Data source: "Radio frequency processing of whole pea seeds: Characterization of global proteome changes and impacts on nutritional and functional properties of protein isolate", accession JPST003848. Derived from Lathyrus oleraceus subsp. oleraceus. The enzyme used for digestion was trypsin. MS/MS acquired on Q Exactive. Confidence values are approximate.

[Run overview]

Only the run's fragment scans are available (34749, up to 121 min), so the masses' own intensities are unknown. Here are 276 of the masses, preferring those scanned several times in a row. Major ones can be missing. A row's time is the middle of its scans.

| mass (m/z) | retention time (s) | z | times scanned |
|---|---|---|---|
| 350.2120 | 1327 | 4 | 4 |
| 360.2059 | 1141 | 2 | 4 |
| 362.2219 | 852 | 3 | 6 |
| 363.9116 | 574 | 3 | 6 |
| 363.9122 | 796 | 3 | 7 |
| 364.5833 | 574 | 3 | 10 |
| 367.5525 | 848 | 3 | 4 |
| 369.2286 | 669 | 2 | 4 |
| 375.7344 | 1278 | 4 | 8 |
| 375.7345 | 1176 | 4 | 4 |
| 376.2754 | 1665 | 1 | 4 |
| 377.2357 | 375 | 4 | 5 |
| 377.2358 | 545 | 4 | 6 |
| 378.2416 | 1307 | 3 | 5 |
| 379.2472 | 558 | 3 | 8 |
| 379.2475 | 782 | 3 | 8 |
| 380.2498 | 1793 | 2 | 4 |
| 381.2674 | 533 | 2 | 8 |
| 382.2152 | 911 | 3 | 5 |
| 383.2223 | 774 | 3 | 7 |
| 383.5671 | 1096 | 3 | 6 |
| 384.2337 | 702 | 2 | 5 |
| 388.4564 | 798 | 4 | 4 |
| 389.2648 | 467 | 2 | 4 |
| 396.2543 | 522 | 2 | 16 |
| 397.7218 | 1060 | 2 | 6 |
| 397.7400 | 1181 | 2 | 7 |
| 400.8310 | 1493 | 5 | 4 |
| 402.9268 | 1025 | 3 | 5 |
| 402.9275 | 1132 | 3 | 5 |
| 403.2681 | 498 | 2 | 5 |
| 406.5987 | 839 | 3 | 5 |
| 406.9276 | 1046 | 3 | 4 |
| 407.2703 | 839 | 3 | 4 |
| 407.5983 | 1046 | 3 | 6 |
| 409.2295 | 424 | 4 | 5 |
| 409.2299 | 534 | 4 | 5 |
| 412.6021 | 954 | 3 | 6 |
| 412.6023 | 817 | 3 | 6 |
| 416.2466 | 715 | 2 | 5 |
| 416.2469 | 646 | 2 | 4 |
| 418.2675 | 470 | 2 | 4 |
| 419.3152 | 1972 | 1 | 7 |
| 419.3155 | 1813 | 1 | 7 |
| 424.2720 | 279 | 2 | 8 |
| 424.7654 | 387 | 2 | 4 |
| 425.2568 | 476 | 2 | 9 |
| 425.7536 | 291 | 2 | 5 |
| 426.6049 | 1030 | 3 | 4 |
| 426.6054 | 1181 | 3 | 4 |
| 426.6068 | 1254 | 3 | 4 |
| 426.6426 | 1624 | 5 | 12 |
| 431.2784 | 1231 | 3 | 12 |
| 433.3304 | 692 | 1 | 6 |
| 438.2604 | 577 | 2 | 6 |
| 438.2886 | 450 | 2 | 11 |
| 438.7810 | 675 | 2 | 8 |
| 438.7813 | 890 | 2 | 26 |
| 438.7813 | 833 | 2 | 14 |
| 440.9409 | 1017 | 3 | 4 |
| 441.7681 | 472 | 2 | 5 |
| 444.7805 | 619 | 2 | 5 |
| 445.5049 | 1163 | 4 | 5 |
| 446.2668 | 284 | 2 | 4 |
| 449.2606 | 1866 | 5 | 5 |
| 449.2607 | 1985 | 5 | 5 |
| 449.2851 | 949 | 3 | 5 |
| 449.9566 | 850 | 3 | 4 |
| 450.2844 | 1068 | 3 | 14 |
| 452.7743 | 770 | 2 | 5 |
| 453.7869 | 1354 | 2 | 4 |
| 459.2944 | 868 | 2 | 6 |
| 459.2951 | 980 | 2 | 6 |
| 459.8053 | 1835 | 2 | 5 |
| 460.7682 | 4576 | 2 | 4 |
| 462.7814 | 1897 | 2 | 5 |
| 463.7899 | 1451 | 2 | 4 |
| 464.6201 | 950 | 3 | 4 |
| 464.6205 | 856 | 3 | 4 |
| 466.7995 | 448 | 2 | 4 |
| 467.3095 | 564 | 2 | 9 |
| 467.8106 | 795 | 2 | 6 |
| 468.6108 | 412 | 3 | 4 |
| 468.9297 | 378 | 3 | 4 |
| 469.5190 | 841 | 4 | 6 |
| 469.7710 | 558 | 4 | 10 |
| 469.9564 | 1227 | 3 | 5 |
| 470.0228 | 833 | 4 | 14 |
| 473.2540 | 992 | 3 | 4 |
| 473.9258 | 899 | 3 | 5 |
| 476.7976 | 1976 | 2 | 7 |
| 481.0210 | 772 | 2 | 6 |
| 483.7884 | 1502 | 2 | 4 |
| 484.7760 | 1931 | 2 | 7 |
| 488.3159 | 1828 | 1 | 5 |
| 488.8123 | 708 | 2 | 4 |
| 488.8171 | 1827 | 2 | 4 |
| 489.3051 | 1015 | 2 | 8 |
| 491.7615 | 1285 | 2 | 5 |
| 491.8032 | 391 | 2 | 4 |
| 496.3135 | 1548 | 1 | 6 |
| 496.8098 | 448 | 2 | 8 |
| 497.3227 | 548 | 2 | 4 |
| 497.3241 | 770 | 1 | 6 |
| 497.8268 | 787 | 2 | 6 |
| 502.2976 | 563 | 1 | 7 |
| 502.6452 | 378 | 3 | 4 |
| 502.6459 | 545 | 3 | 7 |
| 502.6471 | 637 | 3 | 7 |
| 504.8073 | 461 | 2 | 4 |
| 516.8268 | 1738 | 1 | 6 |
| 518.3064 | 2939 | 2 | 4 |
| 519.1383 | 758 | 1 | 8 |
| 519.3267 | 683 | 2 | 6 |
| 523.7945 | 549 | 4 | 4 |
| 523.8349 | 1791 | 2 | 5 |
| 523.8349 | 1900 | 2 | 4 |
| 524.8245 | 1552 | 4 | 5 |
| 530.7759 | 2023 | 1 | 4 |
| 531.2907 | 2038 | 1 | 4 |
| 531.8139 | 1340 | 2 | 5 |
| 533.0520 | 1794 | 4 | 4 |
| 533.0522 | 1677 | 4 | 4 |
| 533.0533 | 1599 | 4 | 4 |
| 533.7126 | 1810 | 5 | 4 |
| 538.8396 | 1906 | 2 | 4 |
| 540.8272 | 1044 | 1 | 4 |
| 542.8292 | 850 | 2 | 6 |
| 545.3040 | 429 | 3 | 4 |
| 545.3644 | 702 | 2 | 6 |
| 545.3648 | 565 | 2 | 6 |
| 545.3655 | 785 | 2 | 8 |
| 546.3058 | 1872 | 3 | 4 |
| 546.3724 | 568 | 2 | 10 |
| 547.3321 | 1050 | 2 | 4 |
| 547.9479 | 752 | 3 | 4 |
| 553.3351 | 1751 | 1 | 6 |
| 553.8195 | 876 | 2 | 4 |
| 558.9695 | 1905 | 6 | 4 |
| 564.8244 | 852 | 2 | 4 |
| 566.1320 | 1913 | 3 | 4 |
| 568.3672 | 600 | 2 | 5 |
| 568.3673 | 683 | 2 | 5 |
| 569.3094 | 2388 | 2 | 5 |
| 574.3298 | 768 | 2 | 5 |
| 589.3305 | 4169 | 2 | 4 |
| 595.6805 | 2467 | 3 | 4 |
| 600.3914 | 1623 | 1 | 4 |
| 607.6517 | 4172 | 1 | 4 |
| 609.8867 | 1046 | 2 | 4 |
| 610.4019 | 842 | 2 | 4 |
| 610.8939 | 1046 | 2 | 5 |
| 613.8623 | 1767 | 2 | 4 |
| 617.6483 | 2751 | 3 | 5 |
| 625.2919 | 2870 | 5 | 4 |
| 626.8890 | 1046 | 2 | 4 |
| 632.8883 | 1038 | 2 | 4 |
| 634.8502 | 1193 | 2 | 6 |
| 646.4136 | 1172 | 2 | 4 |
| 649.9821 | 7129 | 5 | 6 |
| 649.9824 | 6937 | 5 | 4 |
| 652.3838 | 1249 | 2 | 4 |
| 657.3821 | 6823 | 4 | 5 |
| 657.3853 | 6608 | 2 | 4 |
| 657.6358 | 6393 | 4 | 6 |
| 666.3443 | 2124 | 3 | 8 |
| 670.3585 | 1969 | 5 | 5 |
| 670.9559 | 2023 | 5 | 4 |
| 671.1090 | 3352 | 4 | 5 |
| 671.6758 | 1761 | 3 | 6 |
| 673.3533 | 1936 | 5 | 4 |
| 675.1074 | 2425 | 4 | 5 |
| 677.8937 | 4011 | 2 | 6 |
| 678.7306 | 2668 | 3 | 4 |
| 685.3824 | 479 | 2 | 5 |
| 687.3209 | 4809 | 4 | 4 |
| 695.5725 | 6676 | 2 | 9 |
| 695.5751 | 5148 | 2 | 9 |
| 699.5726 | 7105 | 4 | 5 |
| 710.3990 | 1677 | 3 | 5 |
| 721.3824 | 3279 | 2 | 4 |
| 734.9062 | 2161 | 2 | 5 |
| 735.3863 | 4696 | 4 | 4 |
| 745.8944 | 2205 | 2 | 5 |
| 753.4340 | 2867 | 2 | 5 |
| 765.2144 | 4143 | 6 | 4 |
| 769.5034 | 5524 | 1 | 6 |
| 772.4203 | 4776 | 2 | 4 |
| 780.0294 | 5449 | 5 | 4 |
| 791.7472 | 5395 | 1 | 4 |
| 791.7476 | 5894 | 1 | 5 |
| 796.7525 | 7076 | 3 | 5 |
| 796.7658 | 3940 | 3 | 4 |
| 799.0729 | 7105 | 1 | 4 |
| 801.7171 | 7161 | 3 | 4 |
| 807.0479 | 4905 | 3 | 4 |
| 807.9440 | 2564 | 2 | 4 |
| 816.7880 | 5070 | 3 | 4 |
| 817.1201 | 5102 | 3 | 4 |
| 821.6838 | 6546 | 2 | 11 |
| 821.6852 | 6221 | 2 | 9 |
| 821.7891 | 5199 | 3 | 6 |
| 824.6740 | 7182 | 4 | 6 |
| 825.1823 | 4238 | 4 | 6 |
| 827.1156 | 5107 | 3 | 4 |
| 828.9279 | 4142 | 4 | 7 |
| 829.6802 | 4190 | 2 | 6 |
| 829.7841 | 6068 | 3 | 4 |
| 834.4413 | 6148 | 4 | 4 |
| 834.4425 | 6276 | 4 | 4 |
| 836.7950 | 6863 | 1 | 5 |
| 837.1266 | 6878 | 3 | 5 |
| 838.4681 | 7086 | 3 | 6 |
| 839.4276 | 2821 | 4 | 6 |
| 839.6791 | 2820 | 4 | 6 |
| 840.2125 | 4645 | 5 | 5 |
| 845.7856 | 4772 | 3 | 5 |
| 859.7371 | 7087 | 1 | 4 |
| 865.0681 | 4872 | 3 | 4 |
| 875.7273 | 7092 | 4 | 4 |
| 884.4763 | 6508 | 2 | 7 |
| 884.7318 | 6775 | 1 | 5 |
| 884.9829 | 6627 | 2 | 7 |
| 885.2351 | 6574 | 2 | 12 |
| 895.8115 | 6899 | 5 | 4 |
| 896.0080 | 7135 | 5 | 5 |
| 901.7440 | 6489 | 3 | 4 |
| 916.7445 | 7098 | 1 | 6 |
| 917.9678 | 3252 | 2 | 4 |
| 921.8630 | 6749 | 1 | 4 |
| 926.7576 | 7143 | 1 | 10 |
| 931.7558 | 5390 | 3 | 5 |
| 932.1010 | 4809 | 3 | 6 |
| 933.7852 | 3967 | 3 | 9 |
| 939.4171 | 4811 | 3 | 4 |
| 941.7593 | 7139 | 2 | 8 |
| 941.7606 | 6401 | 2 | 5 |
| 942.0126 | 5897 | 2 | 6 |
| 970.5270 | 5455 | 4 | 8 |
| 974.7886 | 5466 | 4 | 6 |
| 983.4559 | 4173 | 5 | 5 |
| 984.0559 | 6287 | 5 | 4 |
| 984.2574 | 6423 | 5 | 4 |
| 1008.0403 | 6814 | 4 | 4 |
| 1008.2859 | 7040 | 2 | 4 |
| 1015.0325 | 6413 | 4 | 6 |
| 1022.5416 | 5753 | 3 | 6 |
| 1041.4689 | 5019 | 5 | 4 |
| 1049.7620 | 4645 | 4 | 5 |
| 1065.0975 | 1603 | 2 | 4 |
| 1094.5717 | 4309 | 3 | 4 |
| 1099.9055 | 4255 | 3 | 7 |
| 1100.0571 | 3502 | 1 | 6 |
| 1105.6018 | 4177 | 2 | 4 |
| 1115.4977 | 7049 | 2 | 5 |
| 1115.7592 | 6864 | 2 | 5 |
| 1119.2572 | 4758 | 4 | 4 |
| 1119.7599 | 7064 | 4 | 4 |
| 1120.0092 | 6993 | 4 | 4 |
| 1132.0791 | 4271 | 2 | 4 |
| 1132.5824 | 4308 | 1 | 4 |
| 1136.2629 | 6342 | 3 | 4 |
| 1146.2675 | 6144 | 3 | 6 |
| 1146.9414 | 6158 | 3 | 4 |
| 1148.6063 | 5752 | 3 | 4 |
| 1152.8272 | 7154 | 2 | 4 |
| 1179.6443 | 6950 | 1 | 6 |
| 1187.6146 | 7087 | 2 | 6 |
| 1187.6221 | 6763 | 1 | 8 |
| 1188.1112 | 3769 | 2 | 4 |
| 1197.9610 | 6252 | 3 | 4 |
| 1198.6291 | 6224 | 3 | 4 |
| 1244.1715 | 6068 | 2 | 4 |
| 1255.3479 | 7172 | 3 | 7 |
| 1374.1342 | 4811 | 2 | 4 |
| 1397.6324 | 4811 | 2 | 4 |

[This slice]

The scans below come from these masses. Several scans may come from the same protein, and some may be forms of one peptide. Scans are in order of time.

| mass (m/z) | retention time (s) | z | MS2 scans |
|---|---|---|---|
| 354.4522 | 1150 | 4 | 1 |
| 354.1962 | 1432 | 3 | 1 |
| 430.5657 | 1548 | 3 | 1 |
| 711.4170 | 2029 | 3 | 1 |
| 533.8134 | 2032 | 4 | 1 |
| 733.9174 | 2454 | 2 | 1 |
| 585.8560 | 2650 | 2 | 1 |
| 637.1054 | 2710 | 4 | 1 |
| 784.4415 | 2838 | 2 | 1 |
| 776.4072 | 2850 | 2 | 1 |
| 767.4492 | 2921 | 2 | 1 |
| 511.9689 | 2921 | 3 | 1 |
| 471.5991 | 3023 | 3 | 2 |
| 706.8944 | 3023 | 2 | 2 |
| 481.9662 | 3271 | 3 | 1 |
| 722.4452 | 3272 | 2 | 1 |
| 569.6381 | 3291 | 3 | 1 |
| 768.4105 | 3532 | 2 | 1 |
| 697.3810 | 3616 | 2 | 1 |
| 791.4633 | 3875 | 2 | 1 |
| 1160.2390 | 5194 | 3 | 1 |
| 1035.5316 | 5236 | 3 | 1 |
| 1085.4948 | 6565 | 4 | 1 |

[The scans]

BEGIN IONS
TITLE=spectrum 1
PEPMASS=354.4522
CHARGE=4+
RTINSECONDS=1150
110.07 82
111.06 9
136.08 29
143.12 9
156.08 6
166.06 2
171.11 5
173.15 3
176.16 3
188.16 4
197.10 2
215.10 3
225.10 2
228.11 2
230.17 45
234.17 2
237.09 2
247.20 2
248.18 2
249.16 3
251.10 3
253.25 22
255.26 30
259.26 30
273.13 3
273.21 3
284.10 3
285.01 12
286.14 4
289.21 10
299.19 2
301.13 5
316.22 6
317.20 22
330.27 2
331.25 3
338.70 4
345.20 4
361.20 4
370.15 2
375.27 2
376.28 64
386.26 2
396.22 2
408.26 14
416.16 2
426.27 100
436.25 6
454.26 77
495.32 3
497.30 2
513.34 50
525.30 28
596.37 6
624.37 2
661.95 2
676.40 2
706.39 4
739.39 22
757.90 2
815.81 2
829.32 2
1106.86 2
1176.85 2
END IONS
Rank 1: [TMT6plex]-SHAVDYHK[TMT6plex] (prob. 99%)
Protein: Dirigent protein (KIW84_032295, A0A9D4XSX2)
Ion assignments: [(110.07, "immonium H"), (136.08, "immonium Y"), (143.12, "AV-CO internal"), (171.11, "AV internal"), (215.10, "VD internal"), (230.17, "cleaved tag"), (273.13, "YH-CO internal"), (286.14, "AVD internal"), (289.21, "a1"), (301.13, "YH internal"), (317.20, "b1"), (338.70, "y3++"), (361.20, "b5-H2O++"), (376.28, "y1"), (396.22, "y4++"), (416.16, "DYH internal"), (426.27, "a2"), (436.25, "b2-H2O"), (454.26, "b2"), (495.32, "y2-H2O"), (497.30, "a3"), (513.34, "y2"), (525.30, "b3"), (596.37, "a4"), (624.37, "b4"), (676.40, "y3"), (739.39, "b5")]

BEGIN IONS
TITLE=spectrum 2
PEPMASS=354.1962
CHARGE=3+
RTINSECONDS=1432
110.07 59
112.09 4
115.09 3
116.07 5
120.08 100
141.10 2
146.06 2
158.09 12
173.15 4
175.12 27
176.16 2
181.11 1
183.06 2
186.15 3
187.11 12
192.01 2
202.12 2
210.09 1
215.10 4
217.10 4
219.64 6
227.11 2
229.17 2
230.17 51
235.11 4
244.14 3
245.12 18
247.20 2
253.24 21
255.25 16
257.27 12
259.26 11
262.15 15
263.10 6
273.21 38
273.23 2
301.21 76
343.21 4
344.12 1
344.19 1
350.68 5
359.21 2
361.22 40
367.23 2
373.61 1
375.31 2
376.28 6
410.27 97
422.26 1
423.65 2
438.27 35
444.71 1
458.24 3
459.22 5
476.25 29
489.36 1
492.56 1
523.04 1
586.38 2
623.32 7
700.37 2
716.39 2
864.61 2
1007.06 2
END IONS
Rank 1: [TMT6plex]-AHFDVSR (prob. 99%)
Protein: Alpha-galactosidase (KIW84_052758, A0A9D4WSZ9)
Ion assignments: [(110.07, "immonium H"), (112.09, "immonium R-NH3"), (120.08, "immonium F"), (158.09, "y1-NH3"), (175.12, "y1"), (187.11, "VS internal"), (215.10, "DV internal"), (219.64, "b2++"), (230.17, "cleaved tag"), (235.11, "FD-CO internal"), (244.14, "y2-H2O"), (245.12, "y2-NH3"), (262.15, "y2"), (263.10, "FD internal"), (273.21, "a1"), (301.21, "b1"), (343.21, "y3-H2O"), (344.19, "y3-NH3"), (350.68, "b4++"), (361.22, "y3"), (410.27, "a2"), (438.27, "b2"), (458.24, "y4-H2O"), (459.22, "y4-NH3"), (476.25, "y4"), (623.32, "y5"), (700.37, "b4")]

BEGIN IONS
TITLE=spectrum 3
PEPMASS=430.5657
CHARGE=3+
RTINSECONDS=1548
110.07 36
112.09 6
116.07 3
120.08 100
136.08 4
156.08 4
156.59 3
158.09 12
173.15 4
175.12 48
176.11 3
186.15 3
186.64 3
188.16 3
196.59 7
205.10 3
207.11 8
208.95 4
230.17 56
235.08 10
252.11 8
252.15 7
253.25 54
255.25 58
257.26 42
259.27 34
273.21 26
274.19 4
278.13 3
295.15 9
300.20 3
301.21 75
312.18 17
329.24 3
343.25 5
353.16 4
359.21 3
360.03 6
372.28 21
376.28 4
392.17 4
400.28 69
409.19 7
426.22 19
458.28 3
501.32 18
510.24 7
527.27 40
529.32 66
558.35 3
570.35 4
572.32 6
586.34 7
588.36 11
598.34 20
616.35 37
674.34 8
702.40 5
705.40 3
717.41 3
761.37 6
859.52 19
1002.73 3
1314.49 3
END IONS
Rank 1: [TMT6plex]-AVESFTNHR (prob. 99%)
Protein: Uncharacterized protein (KIW84_058251, A0A9D5AP42)
Ion assignments: [(110.07, "immonium H"), (112.09, "immonium R-NH3"), (120.08, "immonium F"), (156.59, "y2++"), (158.09, "y1-NH3"), (175.12, "y1"), (205.10, "y3-NH3++"), (230.17, "cleaved tag"), (252.11, "NH internal"), (273.21, "a1"), (295.15, "y2-NH3"), (301.21, "b1"), (312.18, "y2"), (353.16, "TNH internal"), (372.28, "a2"), (400.28, "b2"), (409.19, "y3-NH3"), (426.22, "y3"), (501.32, "a3"), (510.24, "y4-NH3"), (527.27, "y4"), (529.32, "b3"), (588.36, "a4"), (598.34, "b4-H2O"), (616.35, "b4"), (674.34, "y5"), (761.37, "y6")]

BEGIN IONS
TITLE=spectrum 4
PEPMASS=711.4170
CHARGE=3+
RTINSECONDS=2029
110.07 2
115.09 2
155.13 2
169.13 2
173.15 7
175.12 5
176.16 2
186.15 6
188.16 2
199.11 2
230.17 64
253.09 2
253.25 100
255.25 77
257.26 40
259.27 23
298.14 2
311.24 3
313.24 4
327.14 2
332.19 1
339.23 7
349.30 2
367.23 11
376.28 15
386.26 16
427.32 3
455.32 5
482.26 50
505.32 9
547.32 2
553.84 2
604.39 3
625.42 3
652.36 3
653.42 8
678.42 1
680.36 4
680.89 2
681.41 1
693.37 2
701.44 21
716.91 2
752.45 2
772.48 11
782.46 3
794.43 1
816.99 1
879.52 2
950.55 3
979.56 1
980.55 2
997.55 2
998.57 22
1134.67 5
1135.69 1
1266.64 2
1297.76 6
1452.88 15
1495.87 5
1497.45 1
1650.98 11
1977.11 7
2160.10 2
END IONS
Rank 1: [TMT6plex]-HDPTPK[TMT6plex]PEAPVEK[TMT6plex] (prob. 99%)
Protein: 60S ribosomal protein L6 (KIW84_052090, A0A9D4WR70)
Ion assignments: [(110.07, "immonium H"), (230.17, "cleaved tag"), (298.14, "PEA internal"), (339.23, "a1"), (367.23, "b1"), (376.28, "y1"), (482.26, "b2"), (505.32, "y2"), (604.39, "y3"), (652.36, "a4"), (653.42, "PTPK[TMT6plex] internal"), (678.42, "y8++"), (680.36, "b4"), (680.89, "b8++"), (681.41, "PK[TMT6plex]PE internal"), (701.44, "y4"), (752.45, "PK[TMT6plex]PEA internal"), (772.48, "y5"), (816.99, "y11-H2O++"), (879.52, "PTPK[TMT6plex]PE internal"), (980.55, "y7-H2O"), (998.57, "y7"), (1134.67, "b6"), (1452.88, "y9"), (1650.98, "y11")]

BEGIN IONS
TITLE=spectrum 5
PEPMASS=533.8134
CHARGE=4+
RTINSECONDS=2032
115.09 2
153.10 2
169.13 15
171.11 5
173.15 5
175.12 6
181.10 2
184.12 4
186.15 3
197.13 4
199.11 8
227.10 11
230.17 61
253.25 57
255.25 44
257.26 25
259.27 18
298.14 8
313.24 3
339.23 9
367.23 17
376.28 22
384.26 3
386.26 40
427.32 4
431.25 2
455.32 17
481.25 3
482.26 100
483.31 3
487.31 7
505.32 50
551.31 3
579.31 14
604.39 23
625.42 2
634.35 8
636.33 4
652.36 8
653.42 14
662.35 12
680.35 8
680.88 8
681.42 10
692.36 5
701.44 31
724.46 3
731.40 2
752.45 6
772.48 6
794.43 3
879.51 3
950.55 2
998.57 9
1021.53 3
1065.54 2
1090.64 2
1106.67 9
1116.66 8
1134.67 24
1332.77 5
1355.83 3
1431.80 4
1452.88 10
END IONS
Same neutral mass as scan 4, at another charge and at about the same time. Recurring here: that scan's b8++, y1, y2, y3, y4, y5, y7 and y9.
Rank 1: [TMT6plex]-HDPTPK[TMT6plex]PEAPVEK[TMT6plex] (prob. 99%)
Protein: 60S ribosomal protein L6 (KIW84_052090, A0A9D4WR70)
Ion assignments: [(169.13, "PV-CO internal"), (171.11, "PT-CO internal"), (181.10, "PT-H2O internal"), (184.12, "b1++"), (197.13, "PV internal"), (199.11, "PT internal"), (227.10, "PE internal"), (230.17, "cleaved tag"), (298.14, "PEA internal"), (339.23, "a1"), (367.23, "b1"), (376.28, "y1"), (427.32, "PK[TMT6plex]-CO internal"), (455.32, "PK[TMT6plex] internal"), (482.26, "b2"), (487.31, "y2-H2O"), (505.32, "y2"), (551.31, "a3"), (579.31, "b3"), (604.39, "y3"), (652.36, "a4"), (653.42, "PTPK[TMT6plex] internal"), (662.35, "b4-H2O"), (680.35, "b4"), (680.88, "b8++"), (701.44, "y4"), (752.45, "PK[TMT6plex]PEA internal"), (772.48, "y5"), (879.51, "PTPK[TMT6plex]PE internal"), (998.57, "y7"), (1106.67, "a6"), (1116.66, "b6-H2O"), (1134.67, "b6"), (1355.83, "y8"), (1431.80, "b9"), (1452.88, "y9")]

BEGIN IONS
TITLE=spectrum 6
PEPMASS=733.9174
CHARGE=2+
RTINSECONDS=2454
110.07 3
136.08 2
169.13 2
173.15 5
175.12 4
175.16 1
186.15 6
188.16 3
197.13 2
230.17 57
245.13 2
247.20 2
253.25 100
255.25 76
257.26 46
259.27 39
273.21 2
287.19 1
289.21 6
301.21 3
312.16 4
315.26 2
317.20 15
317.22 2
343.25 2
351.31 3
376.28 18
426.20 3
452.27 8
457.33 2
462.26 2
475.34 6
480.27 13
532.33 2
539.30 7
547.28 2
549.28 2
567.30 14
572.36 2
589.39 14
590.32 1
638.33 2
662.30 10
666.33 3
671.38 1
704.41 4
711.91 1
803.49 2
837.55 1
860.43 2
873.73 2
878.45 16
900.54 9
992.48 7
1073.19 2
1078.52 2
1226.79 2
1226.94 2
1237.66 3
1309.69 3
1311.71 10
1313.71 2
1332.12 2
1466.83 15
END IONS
Rank 1: [TMT6plex]-SYSPVDNVK[TMT6plex] (prob. 99%)
Protein: Prolyl endopeptidase (KIW84_066336, A0A9D5ABH3)
Ion assignments: [(136.08, "immonium Y"), (230.17, "cleaved tag"), (289.21, "a1"), (312.16, "PVD internal"), (317.20, "b1"), (376.28, "y1"), (426.20, "PVDN internal"), (452.27, "a2"), (462.26, "b2-H2O"), (475.34, "y2"), (480.27, "b2"), (539.30, "a3"), (549.28, "b3-H2O"), (567.30, "b3"), (572.36, "y3-NH3"), (589.39, "y3"), (704.41, "y4"), (803.49, "y5"), (878.45, "b6"), (900.54, "y6"), (992.48, "b7"), (1466.83, "precursor")]

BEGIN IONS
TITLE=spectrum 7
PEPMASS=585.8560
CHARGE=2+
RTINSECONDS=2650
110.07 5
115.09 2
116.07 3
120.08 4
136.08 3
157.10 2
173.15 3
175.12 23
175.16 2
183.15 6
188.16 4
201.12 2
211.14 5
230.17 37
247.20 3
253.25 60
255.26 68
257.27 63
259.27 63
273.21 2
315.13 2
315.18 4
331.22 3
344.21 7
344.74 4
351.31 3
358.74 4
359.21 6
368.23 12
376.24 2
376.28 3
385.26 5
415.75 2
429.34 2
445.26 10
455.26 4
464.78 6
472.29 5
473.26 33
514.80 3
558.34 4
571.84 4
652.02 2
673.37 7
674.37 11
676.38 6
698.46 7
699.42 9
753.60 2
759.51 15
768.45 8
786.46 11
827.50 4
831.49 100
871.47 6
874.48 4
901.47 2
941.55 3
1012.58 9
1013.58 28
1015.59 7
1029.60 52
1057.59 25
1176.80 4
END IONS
Rank 1: [TMT6plex]-NEIISPIR (prob. 99%)
Protein: Dirigent protein (KIW84_032295, A0A9D4XSX2)
Ion assignments: [(175.12, "y1"), (230.17, "cleaved tag"), (344.21, "b1"), (368.23, "y3-NH3"), (385.26, "y3"), (445.26, "a2"), (455.26, "y4-NH3"), (472.29, "y4"), (473.26, "b2"), (558.34, "a3"), (698.46, "y6"), (699.42, "b4"), (768.45, "b5-H2O"), (786.46, "b5"), (827.50, "y7")]

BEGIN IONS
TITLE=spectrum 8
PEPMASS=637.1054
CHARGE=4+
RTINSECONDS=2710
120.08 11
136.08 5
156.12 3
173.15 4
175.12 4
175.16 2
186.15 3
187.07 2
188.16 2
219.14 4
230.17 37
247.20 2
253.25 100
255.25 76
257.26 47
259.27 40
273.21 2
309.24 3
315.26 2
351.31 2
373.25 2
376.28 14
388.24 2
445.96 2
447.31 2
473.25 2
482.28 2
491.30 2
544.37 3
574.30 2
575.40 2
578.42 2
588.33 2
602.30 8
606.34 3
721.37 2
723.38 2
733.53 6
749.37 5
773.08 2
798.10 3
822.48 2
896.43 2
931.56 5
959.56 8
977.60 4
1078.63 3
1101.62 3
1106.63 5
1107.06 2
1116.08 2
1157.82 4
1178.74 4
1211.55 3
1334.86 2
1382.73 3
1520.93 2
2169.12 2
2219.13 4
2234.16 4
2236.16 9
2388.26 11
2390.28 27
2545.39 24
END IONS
Rank 1: [TMT6plex]-GEGEFFEADK[TMT6plex]EDK[TMT6plex]K[TMT6plex] (prob. 90%)
Protein: 60S ribosomal protein L6 (KIW84_052090, A0A9D4WR70)
Ion assignments: [(120.08, "immonium F"), (230.17, "cleaved tag"), (376.28, "y1"), (388.24, "a2"), (473.25, "b3"), (574.30, "a4"), (602.30, "b4"), (721.37, "a5"), (733.53, "y2"), (749.37, "b5"), (896.43, "b6"), (977.60, "y4"), (1211.55, "b9"), (1334.86, "y5"), (1520.93, "y7"), (2545.39, "precursor")]

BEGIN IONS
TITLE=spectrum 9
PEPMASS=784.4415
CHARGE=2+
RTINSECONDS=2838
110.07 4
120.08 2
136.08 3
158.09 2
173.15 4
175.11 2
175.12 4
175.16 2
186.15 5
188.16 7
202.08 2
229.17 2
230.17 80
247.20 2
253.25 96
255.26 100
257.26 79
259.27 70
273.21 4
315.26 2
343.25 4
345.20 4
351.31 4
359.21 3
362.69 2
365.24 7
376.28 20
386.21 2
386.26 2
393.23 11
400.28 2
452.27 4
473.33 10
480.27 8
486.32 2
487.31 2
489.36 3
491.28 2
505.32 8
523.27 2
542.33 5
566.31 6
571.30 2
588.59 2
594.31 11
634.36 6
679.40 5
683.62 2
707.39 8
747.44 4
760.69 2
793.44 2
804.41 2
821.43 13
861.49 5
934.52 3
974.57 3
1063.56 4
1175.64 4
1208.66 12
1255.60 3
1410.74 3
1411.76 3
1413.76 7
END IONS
Rank 1: [TMT6plex]-YSNLNLEEK[TMT6plex] (prob. 99%)
Protein: Alpha-galactosidase (KIW84_052758, A0A9D4WSZ9)
Ion assignments: [(136.08, "immonium Y"), (230.17, "cleaved tag"), (365.24, "a1"), (376.28, "y1"), (393.23, "b1"), (452.27, "a2"), (480.27, "b2"), (487.31, "y2-H2O"), (505.32, "y2"), (566.31, "a3"), (594.31, "b3"), (634.36, "y3"), (679.40, "a4"), (707.39, "b4"), (747.44, "y4"), (793.44, "a5"), (804.41, "b5-NH3"), (821.43, "b5"), (861.49, "y5"), (934.52, "b6"), (974.57, "y6"), (1063.56, "b7"), (1175.64, "y8")]

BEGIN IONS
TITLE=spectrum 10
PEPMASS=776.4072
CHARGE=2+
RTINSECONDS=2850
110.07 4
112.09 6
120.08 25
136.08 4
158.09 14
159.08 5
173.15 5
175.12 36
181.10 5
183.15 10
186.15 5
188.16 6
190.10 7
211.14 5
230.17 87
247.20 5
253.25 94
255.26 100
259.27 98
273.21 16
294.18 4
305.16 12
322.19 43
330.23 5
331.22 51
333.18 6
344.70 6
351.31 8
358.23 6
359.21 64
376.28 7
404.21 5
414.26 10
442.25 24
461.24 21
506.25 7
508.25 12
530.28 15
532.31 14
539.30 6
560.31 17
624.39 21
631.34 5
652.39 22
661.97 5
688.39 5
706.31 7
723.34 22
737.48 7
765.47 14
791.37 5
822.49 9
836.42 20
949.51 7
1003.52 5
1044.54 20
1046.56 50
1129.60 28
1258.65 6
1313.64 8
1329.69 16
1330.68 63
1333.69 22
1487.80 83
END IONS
Rank 1: [TMT6plex]-EM[Oxidation]PIIGGTGEFR (prob. 99%)
Protein: Dirigent protein (KIW84_032295, A0A9D4XSX2)
Ion assignments: [(112.09, "immonium R-NH3"), (120.08, "immonium F"), (158.09, "y1-NH3"), (175.12, "y1"), (230.17, "cleaved tag"), (305.16, "y2-NH3"), (322.19, "y2"), (331.22, "a1"), (359.21, "b1"), (442.25, "b2-CH4SO"), (506.25, "b2"), (508.25, "y4"), (539.30, "b3-CH4SO"), (652.39, "b4-CH4SO"), (706.31, "y7-NH3"), (723.34, "y7"), (765.47, "b5-CH4SO"), (822.49, "b6-CH4SO"), (836.42, "y8"), (949.51, "y9"), (1046.56, "y10"), (1129.60, "y11-CH4SO")]

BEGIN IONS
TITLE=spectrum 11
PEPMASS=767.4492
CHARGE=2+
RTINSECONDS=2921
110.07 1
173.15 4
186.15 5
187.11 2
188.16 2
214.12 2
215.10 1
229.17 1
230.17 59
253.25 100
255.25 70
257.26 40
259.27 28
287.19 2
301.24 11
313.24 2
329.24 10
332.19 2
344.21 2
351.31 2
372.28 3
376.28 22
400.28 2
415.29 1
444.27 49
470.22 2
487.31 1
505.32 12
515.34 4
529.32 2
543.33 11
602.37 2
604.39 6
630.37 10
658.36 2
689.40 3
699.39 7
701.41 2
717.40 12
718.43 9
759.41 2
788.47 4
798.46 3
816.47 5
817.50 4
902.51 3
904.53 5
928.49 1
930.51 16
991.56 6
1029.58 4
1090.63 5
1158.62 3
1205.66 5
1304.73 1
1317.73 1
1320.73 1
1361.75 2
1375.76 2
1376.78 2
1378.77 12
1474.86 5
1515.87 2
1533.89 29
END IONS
Rank 1: [TMT6plex]-VDVSSVNVEK[TMT6plex] (prob. 99%)
Protein: 60S ribosomal protein L6 (KIW84_052090, A0A9D4WR70)
Ion assignments: [(230.17, "cleaved tag"), (301.24, "a1"), (329.24, "b1"), (376.28, "y1"), (444.27, "b2"), (487.31, "y2-H2O"), (505.32, "y2"), (515.34, "a3"), (543.33, "b3"), (602.37, "a4"), (604.39, "y3"), (630.37, "b4"), (689.40, "a5"), (699.39, "b5-H2O"), (701.41, "y4-NH3"), (717.40, "b5"), (718.43, "y4"), (788.47, "a6"), (798.46, "b6-H2O"), (816.47, "b6"), (817.50, "y5"), (902.51, "a7"), (904.53, "y6"), (930.51, "b7"), (991.56, "y7"), (1029.58, "b8"), (1090.63, "y8"), (1158.62, "b9"), (1205.66, "y9"), (1533.89, "precursor")]

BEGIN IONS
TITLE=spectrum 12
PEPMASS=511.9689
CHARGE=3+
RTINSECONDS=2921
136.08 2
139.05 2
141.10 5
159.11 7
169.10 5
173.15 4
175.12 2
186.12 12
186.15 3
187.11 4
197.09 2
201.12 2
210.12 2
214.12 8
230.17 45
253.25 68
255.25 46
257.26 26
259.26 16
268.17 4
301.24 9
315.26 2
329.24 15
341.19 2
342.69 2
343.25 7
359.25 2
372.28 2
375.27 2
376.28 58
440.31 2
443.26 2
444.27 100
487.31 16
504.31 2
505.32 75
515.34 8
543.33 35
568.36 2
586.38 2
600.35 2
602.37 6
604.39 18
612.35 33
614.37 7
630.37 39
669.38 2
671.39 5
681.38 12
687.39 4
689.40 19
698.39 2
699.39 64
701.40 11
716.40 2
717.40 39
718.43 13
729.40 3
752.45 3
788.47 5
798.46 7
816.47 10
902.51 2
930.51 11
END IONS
Same neutral mass as scan 11, in a different charge state and at about the same time. Recurring here: that scan's b4, b5, b6, b7, y1, y2, y3 and y4.
Rank 1: [TMT6plex]-VDVSSVNVEK[TMT6plex] (prob. 99%)
Protein: 60S ribosomal protein L6 (KIW84_052090, A0A9D4WR70)
Ion assignments: [(159.11, "VS-CO internal"), (169.10, "VS-H2O internal"), (186.12, "VN-CO internal"), (187.11, "VS internal"), (214.12, "VN internal"), (230.17, "cleaved tag"), (301.24, "a1"), (329.24, "b1"), (359.25, "y1-NH3"), (376.28, "y1"), (444.27, "b2"), (487.31, "y2-H2O"), (505.32, "y2"), (515.34, "a3"), (543.33, "b3"), (586.38, "y3-H2O"), (602.37, "a4"), (604.39, "y3"), (612.35, "b4-H2O"), (630.37, "b4"), (689.40, "a5"), (699.39, "b5-H2O"), (701.40, "y4-NH3"), (717.40, "b5"), (718.43, "y4"), (788.47, "a6"), (798.46, "b6-H2O"), (816.47, "b6"), (902.51, "a7"), (930.51, "b7")]

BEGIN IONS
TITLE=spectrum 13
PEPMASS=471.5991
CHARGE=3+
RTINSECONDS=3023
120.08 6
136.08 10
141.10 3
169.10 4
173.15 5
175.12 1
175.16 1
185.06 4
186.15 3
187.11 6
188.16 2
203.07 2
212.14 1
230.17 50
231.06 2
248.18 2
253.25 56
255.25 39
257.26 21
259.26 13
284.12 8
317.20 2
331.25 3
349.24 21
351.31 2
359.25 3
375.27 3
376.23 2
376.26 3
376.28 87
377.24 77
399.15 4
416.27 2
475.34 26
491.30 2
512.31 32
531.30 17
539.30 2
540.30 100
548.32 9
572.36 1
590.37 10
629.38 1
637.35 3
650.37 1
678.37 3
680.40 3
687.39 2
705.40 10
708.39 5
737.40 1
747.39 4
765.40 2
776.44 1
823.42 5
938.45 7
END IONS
Rank 1: [TMT6plex]-FYPADDVK[TMT6plex] (prob. 99%)
Protein: 60S ribosomal protein L6 (KIW84_052090, A0A9D4WR70)
Ion assignments: [(120.08, "immonium F"), (136.08, "immonium Y"), (141.10, "PA-CO internal"), (169.10, "PA internal"), (203.07, "DD-CO internal"), (230.17, "cleaved tag"), (231.06, "DD internal"), (284.12, "PAD internal"), (349.24, "a1"), (359.25, "y1-NH3"), (376.28, "y1"), (377.24, "b1"), (399.15, "PADD internal"), (475.34, "y2"), (512.31, "a2"), (540.30, "b2"), (572.36, "y3-H2O"), (590.37, "y3"), (637.35, "b3"), (680.40, "a4"), (687.39, "y4-H2O"), (705.40, "y4"), (708.39, "b4"), (776.44, "y5"), (823.42, "b5"), (938.45, "b6")]

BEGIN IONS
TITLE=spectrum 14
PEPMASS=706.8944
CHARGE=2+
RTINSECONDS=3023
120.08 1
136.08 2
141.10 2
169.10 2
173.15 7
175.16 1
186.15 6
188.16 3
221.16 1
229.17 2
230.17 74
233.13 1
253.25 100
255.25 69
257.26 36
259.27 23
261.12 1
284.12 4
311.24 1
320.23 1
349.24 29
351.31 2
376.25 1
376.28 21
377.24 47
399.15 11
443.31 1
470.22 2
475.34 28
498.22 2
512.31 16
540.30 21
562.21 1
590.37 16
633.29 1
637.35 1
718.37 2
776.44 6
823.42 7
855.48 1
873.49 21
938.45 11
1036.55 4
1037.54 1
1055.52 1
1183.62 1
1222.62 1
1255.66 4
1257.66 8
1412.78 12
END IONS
The same neutral mass as scan 13, at another charge and at about the same time. The peaks in common include that scan's b2, b3, b5, b6, y1, y2, y3 and y5.
Rank 1: [TMT6plex]-FYPADDVK[TMT6plex] (prob. 99%)
Protein: 60S ribosomal protein L6 (KIW84_052090, A0A9D4WR70)
Ion assignments: [(120.08, "immonium F"), (136.08, "immonium Y"), (230.17, "cleaved tag"), (284.12, "PAD internal"), (349.24, "a1"), (376.28, "y1"), (377.24, "b1"), (399.15, "PADD internal"), (475.34, "y2"), (498.22, "PADDV internal"), (512.31, "a2"), (540.30, "b2"), (590.37, "y3"), (637.35, "b3"), (776.44, "y5"), (823.42, "b5"), (855.48, "y6-H2O"), (873.49, "y6"), (938.45, "b6"), (1036.55, "y7"), (1412.78, "precursor")]

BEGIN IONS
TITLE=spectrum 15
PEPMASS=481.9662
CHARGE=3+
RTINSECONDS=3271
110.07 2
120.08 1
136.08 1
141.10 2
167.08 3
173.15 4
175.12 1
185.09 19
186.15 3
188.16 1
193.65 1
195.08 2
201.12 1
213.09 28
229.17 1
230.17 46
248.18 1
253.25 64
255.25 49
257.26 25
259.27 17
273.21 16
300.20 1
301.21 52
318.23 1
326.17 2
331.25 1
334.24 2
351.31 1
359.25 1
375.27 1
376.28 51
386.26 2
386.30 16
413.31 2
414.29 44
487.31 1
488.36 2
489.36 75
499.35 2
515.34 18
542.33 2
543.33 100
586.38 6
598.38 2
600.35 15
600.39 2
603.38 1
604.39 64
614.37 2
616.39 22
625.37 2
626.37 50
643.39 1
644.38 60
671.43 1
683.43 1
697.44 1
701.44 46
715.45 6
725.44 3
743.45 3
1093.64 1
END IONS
Rank 1: [TMT6plex]-AIETVPDLK[TMT6plex] (prob. 99%)
Protein: 60S ribosomal protein L6 (KIW84_052090, A0A9D4WR70)
Ion assignments: [(185.09, "PD-CO internal"), (201.12, "TV internal"), (213.09, "PD internal"), (230.17, "cleaved tag"), (273.21, "a1"), (301.21, "b1"), (326.17, "PDL internal"), (359.25, "y1-NH3"), (376.28, "y1"), (386.30, "a2"), (414.29, "b2"), (489.36, "y2"), (515.34, "a3"), (543.33, "b3"), (586.38, "y3-H2O"), (604.39, "y3"), (616.39, "a4"), (626.37, "b4-H2O"), (644.38, "b4"), (683.43, "y4-H2O"), (701.44, "y4"), (715.45, "a5"), (725.44, "b5-H2O"), (743.45, "b5")]

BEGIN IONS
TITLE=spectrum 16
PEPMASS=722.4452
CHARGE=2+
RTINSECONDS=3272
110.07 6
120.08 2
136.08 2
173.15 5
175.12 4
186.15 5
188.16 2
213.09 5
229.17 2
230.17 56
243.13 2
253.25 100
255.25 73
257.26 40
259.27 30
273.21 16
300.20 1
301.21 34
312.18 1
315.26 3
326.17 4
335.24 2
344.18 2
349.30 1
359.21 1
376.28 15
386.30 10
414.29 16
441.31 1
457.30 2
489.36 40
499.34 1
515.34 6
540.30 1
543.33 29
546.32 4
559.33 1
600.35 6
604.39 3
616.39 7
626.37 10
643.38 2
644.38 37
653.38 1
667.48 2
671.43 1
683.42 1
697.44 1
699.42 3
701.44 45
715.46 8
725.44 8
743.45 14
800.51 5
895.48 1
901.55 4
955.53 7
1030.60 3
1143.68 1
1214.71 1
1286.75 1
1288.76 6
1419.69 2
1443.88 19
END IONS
The same neutral mass as scan 15, in a different charge state and at about the same time. Shared peaks include that scan's b2, b3, b4, b5, y1, y2, y3 and y4.
Rank 1: [TMT6plex]-AIETVPDLK[TMT6plex] (prob. 99%)
Protein: 60S ribosomal protein L6 (KIW84_052090, A0A9D4WR70)
Ion assignments: [(213.09, "PD internal"), (230.17, "cleaved tag"), (243.13, "IE internal"), (273.21, "a1"), (301.21, "b1"), (326.17, "PDL internal"), (344.18, "IET internal"), (376.28, "y1"), (386.30, "a2"), (414.29, "b2"), (489.36, "y2"), (515.34, "a3"), (543.33, "b3"), (604.39, "y3"), (616.39, "a4"), (626.37, "b4-H2O"), (644.38, "b4"), (683.42, "y4-H2O"), (701.44, "y4"), (715.46, "a5"), (725.44, "b5-H2O"), (743.45, "b5"), (800.51, "y5"), (901.55, "y6"), (955.53, "b7"), (1030.60, "y7"), (1143.68, "y8"), (1443.88, "precursor")]

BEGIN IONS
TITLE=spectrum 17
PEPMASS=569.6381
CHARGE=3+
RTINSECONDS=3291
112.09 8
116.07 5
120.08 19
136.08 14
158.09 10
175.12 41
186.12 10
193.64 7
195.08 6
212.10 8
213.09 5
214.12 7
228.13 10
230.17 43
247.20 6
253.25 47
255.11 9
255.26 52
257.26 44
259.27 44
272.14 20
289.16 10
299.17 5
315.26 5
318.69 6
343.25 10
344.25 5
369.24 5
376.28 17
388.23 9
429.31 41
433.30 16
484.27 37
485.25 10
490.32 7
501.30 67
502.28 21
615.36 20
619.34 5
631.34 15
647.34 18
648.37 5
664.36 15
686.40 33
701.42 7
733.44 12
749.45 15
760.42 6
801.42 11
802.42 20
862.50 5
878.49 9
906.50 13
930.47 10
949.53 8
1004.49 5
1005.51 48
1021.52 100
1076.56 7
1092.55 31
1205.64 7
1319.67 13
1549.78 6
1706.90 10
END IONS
Rank 1: [TMT6plex]-RDYLEDALNVNR (prob. 75%)
Ion assignments: [(112.09, "immonium R-NH3"), (136.08, "immonium Y"), (158.09, "y1-NH3"), (175.12, "y1"), (186.12, "NV-CO internal"), (193.64, "b1++"), (214.12, "NV internal"), (228.13, "LN internal"), (230.17, "cleaved tag"), (272.14, "y2-NH3"), (289.16, "y2"), (299.17, "ALN internal"), (388.23, "y3"), (484.27, "b2-NH3"), (485.25, "y4-NH3"), (501.30, "b2"), (502.28, "y4"), (615.36, "y5"), (647.34, "b3-NH3"), (664.36, "b3"), (686.40, "y6"), (760.42, "b4-NH3"), (801.42, "y7"), (878.49, "a5"), (906.50, "b5"), (930.47, "y8"), (1004.49, "b6-NH3"), (1021.52, "b6"), (1092.55, "b7"), (1205.64, "b8"), (1319.67, "b9"), (1706.90, "precursor")]

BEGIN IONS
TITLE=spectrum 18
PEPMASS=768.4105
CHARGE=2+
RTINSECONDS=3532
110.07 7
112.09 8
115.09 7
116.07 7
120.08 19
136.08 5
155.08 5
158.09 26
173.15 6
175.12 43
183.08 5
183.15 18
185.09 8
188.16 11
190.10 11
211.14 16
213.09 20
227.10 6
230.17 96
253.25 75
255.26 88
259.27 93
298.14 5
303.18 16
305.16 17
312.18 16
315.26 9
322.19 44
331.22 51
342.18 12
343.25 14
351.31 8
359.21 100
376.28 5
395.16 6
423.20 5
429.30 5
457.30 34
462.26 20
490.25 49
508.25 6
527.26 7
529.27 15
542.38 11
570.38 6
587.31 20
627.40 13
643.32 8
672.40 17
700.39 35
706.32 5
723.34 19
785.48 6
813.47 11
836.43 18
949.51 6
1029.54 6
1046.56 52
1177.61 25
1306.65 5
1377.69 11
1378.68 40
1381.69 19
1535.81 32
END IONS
Compared with scan 10, the neutral mass is about 15.99 Da lighter. Recurring here: that scan's b1, y1, y2, y4, y7, y8, y9 and y10. Moved by the same mass: scan 10's b2 to 490.25.
Rank 1: [TMT6plex]-EMPIIGGTGEFR (prob. 99%)
Protein: Dirigent protein (KIW84_032295, A0A9D4XSX2)
Ion assignments: [(112.09, "immonium R-NH3"), (120.08, "immonium F"), (158.09, "y1-NH3"), (175.12, "y1"), (183.15, "PI-CO internal"), (211.14, "PI internal"), (230.17, "cleaved tag"), (305.16, "y2-NH3"), (322.19, "y2"), (331.22, "a1"), (342.18, "MPI internal"), (359.21, "b1"), (462.26, "a2"), (490.25, "b2"), (508.25, "y4"), (587.31, "b3"), (672.40, "a4"), (700.39, "b4"), (706.32, "y7-NH3"), (723.34, "y7"), (785.48, "a5"), (813.47, "b5"), (836.43, "y8"), (949.51, "y9"), (1029.54, "y10-NH3"), (1046.56, "y10"), (1177.61, "y11"), (1535.81, "precursor")]

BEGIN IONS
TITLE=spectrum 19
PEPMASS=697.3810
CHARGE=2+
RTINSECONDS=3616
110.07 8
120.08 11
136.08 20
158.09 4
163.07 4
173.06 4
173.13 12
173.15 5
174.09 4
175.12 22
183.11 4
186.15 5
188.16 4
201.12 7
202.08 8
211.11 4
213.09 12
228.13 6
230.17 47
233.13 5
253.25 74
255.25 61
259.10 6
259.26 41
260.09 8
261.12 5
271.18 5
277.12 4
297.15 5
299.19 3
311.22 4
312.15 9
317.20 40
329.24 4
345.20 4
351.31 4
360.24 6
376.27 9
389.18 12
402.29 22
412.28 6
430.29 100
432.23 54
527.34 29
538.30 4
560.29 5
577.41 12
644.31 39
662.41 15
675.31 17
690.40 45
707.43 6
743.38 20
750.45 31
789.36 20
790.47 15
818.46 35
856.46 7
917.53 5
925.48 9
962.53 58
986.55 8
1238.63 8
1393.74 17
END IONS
Rank 1: [TMT6plex]-SDPDVLSYLR (prob. 99%)
Protein: Prolyl endopeptidase (KIW84_066336, A0A9D5ABH3)
Ion assignments: [(136.08, "immonium Y"), (158.09, "y1-NH3"), (175.12, "y1"), (230.17, "cleaved tag"), (271.18, "y2-NH3"), (312.15, "PDV internal"), (317.20, "b1"), (432.23, "b2"), (538.30, "y4"), (644.31, "b4"), (743.38, "b5"), (750.45, "y6"), (856.46, "b6"), (925.48, "b7-H2O"), (962.53, "y8")]

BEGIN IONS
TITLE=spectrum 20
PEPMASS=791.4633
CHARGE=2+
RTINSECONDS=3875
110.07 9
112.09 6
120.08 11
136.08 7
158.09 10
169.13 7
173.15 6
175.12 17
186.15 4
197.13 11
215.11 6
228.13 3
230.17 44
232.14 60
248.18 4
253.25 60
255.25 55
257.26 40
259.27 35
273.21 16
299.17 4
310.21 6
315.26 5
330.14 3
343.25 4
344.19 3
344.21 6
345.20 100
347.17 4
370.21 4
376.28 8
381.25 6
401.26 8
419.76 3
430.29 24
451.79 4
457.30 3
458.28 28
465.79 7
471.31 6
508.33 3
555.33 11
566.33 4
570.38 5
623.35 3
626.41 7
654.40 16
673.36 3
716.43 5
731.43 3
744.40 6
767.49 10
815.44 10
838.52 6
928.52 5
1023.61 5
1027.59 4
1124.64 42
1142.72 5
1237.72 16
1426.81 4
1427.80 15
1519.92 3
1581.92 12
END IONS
Rank 1: [TMT6plex]-DIPVIAAGGIVDGR (prob. 99%)
Protein: Nitronate monooxygenase domain-containing protein (KIW84_053655, A0A9D4WTB2)
Ion assignments: [(112.09, "immonium R-NH3"), (158.09, "y1-NH3"), (169.13, "PV-CO internal"), (175.12, "y1"), (197.13, "PV internal"), (215.11, "y2-NH3"), (228.13, "GGI internal"), (230.17, "cleaved tag"), (232.14, "y2"), (299.17, "AGGI internal"), (310.21, "IPV internal"), (330.14, "y3-NH3"), (345.20, "b1"), (347.17, "y3"), (381.25, "PVIA internal"), (430.29, "a2"), (458.28, "b2"), (555.33, "b3"), (626.41, "a4"), (654.40, "b4"), (673.36, "y7"), (744.40, "y8"), (767.49, "b5"), (815.44, "y9"), (838.52, "b6"), (928.52, "y10"), (1023.61, "b9"), (1027.59, "y11"), (1124.64, "y12"), (1237.72, "y13"), (1581.92, "precursor")]

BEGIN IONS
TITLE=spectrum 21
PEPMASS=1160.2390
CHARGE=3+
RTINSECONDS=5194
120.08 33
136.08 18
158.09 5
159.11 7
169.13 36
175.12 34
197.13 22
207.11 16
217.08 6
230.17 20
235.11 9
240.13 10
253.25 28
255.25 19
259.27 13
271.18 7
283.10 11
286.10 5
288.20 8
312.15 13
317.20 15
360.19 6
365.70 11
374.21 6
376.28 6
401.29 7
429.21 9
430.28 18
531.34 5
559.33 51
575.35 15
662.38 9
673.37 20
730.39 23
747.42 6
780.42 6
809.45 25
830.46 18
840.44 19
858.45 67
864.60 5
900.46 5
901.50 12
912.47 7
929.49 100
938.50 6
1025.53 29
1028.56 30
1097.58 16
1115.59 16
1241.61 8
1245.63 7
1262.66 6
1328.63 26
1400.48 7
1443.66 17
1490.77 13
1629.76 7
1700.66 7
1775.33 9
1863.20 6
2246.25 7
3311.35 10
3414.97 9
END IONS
Rank 1: [TMT6plex]-SLENGQAVSFIDPVYSVDSSESEFSSSILR (prob. 99%)
Protein: Prolyl endopeptidase (KIW84_066336, A0A9D5ABH3)
Ion assignments: [(120.08, "immonium F"), (136.08, "immonium Y"), (158.09, "y1-NH3"), (169.13, "PV-CO internal"), (175.12, "y1"), (197.13, "PV internal"), (207.11, "SF-CO internal"), (217.08, "SE internal"), (230.17, "cleaved tag"), (235.11, "SF internal"), (271.18, "y2-NH3"), (288.20, "y2"), (312.15, "DPV internal"), (317.20, "b1"), (360.19, "PVY internal"), (401.29, "y3"), (430.28, "b2"), (531.34, "a3"), (559.33, "b3"), (575.35, "y5"), (662.38, "y6"), (673.37, "b4"), (730.39, "b5"), (809.45, "y7"), (830.46, "a6"), (840.44, "b6-H2O"), (858.45, "b6"), (901.50, "a7"), (912.47, "b7-NH3"), (929.49, "b7"), (938.50, "y8"), (1025.53, "y9"), (1028.56, "b8"), (1097.58, "b9-H2O"), (1115.59, "b9"), (1241.61, "y11"), (1245.63, "b10-NH3"), (1262.66, "b10"), (1328.63, "y12"), (1443.66, "y13"), (1490.77, "b12"), (1629.76, "y15")]

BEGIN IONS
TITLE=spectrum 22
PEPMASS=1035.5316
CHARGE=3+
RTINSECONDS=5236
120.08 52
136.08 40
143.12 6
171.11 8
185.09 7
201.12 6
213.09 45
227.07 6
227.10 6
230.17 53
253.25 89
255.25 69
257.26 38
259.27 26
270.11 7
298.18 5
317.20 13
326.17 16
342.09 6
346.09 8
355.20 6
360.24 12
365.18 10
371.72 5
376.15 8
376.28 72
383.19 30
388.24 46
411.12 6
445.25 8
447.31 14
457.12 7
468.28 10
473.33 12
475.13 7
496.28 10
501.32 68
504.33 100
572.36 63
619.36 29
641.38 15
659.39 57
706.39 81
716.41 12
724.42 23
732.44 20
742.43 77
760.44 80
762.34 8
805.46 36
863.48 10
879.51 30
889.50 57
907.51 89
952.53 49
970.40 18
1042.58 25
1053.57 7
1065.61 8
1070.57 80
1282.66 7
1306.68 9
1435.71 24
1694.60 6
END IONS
Rank 1: [TMT6plex]-SAIASTFYPDLGIEDDDIFVSDGAK[TMT6plex] (prob. 99%)
Protein: Aminotransferase class I/classII large domain-containing protein (KIW84_072703, A0A9D4ZXV3)
Ion assignments: [(120.08, "immonium F"), (136.08, "immonium Y"), (143.12, "LG-CO internal"), (171.11, "LG internal"), (185.09, "PD-CO internal"), (213.09, "PD internal"), (230.17, "cleaved tag"), (317.20, "b1"), (326.17, "PDL internal"), (346.09, "DDD internal"), (360.24, "a2"), (376.15, "YPD internal"), (376.28, "y1"), (383.19, "PDLG internal"), (388.24, "b2"), (447.31, "y2"), (473.33, "a3"), (475.13, "EDDD internal"), (496.28, "PDLGI internal"), (501.32, "b3"), (504.33, "y3"), (572.36, "b4"), (619.36, "y4"), (641.38, "b5-H2O"), (659.39, "b5"), (706.39, "y5"), (732.44, "a6"), (742.43, "b6-H2O"), (760.44, "b6"), (805.46, "y6"), (879.51, "a7"), (889.50, "b7-H2O"), (907.51, "b7"), (952.53, "y7"), (1042.58, "a8"), (1065.61, "y8"), (1070.57, "b8"), (1282.66, "b10")]

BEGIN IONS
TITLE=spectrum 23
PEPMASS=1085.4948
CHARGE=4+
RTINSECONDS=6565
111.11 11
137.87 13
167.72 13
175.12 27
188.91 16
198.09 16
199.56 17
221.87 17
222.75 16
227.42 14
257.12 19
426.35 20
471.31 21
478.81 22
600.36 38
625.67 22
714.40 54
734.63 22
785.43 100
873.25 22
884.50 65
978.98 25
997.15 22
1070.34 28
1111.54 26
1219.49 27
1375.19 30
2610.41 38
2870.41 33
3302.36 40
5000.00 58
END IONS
Rank 1: [+229.1629]-AVAENAVQQSGSGSASDDLLDELC[+45.9877]C[+45.9877]NESLASEYLEMLR (prob. 60%)
Protein: Ubiquitin-like domain-containing protein (KIW84_060017, A0A9D4VZP3), if the peptide is right
Ion assignments: [(175.12, "y1"), (471.31, "b3"), (600.36, "b4"), (714.40, "b5"), (785.43, "b6"), (884.50, "b7"), (1111.54, "y9")]

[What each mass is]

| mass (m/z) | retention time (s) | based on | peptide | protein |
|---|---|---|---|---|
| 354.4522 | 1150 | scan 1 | [TMT6plex]-SHAVDYHK[TMT6plex] | Dirigent protein (A0A9D4XSX2) |
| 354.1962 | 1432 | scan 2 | [TMT6plex]-AHFDVSR | Alpha-galactosidase (A0A9D4WSZ9) |
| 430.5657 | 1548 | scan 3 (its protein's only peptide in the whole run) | [TMT6plex]-AVESFTNHR | Uncharacterized protein (A0A9D5AP42) (rests on one peptide) |
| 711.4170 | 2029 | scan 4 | [TMT6plex]-HDPTPK[TMT6plex]PEAPVEK[TMT6plex] | 60S ribosomal protein L6 (A0A9D4WR70) |
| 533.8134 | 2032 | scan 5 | [TMT6plex]-HDPTPK[TMT6plex]PEAPVEK[TMT6plex] | 60S ribosomal protein L6 (A0A9D4WR70) |
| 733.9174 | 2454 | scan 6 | [TMT6plex]-SYSPVDNVK[TMT6plex] | Prolyl endopeptidase (A0A9D5ABH3) |
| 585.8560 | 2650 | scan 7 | [TMT6plex]-NEIISPIR | Dirigent protein (A0A9D4XSX2) |
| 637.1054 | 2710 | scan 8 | [TMT6plex]-GEGEFFEADK[TMT6plex]EDK[TMT6plex]K[TMT6plex] | 60S ribosomal protein L6 (A0A9D4WR70) |
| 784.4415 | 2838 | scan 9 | [TMT6plex]-YSNLNLEEK[TMT6plex] | Alpha-galactosidase (A0A9D4WSZ9) |
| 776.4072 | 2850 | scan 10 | [TMT6plex]-EM[Oxidation]PIIGGTGEFR | Dirigent protein (A0A9D4XSX2) |
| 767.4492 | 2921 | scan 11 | [TMT6plex]-VDVSSVNVEK[TMT6plex] | 60S ribosomal protein L6 (A0A9D4WR70) |
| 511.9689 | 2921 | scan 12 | [TMT6plex]-VDVSSVNVEK[TMT6plex] | 60S ribosomal protein L6 (A0A9D4WR70) |
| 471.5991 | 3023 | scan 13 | [TMT6plex]-FYPADDVK[TMT6plex] | 60S ribosomal protein L6 (A0A9D4WR70) |
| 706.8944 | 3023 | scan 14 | [TMT6plex]-FYPADDVK[TMT6plex] | 60S ribosomal protein L6 (A0A9D4WR70) |
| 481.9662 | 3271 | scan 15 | [TMT6plex]-AIETVPDLK[TMT6plex] | 60S ribosomal protein L6 (A0A9D4WR70) |
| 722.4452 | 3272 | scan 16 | [TMT6plex]-AIETVPDLK[TMT6plex] | 60S ribosomal protein L6 (A0A9D4WR70) |
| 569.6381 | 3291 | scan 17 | [TMT6plex]-RDYLEDALNVNR (uncertain) | - |
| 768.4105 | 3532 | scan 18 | [TMT6plex]-EMPIIGGTGEFR | Dirigent protein (A0A9D4XSX2) |
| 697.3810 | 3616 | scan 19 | [TMT6plex]-SDPDVLSYLR | Prolyl endopeptidase (A0A9D5ABH3) |
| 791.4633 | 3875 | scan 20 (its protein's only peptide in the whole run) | [TMT6plex]-DIPVIAAGGIVDGR | Nitronate monooxygenase domain-containing protein (A0A9D4WTB2) (rests on one peptide) |
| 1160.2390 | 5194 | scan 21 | [TMT6plex]-SLENGQAVSFIDPVYSVDSSESEFSSSILR | Prolyl endopeptidase (A0A9D5ABH3) |
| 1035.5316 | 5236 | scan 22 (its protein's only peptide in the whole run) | [TMT6plex]-SAIASTFYPDLGIEDDDIFVSDGAK[TMT6plex] | Aminotransferase class I/classII large domain-containing protein (A0A9D4ZXV3) (rests on one peptide) |
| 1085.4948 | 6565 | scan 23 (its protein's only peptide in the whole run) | [+229.1629]-AVAENAVQQSGSGSASDDLLDELC[+45.9877]C[+45.9877]NESLASEYLEMLR (uncertain) | Ubiquitin-like domain-containing protein (A0A9D4VZP3), if the peptide is right (rests on one peptide) |

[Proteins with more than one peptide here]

- Scans 1, 7, 10 and 18: 3 peptides of Dirigent protein (KIW84_032295, A0A9D4XSX2). These scans cover residues 143-162 and 172-179 of its 218 residues.
- Scans 2 and 9: 2 peptides of Alpha-galactosidase (KIW84_052758, A0A9D4WSZ9). These scans cover residues 286-292 and 337-345 of its 644 residues.
- Scans 4, 5, 8, 11, 12, 13, 14, 15 and 16: 5 peptides of 60S ribosomal protein L6 (KIW84_052090, A0A9D4WR70). These scans cover residues 56-68, 72-79, 154-163, 180-193 and 213-221 of its 241 residues.
- Scans 6, 19 and 21: 3 peptides of Prolyl endopeptidase (KIW84_066336, A0A9D5ABH3). These scans cover residues 91-100, 426-455 and 675-683 of its 775 residues.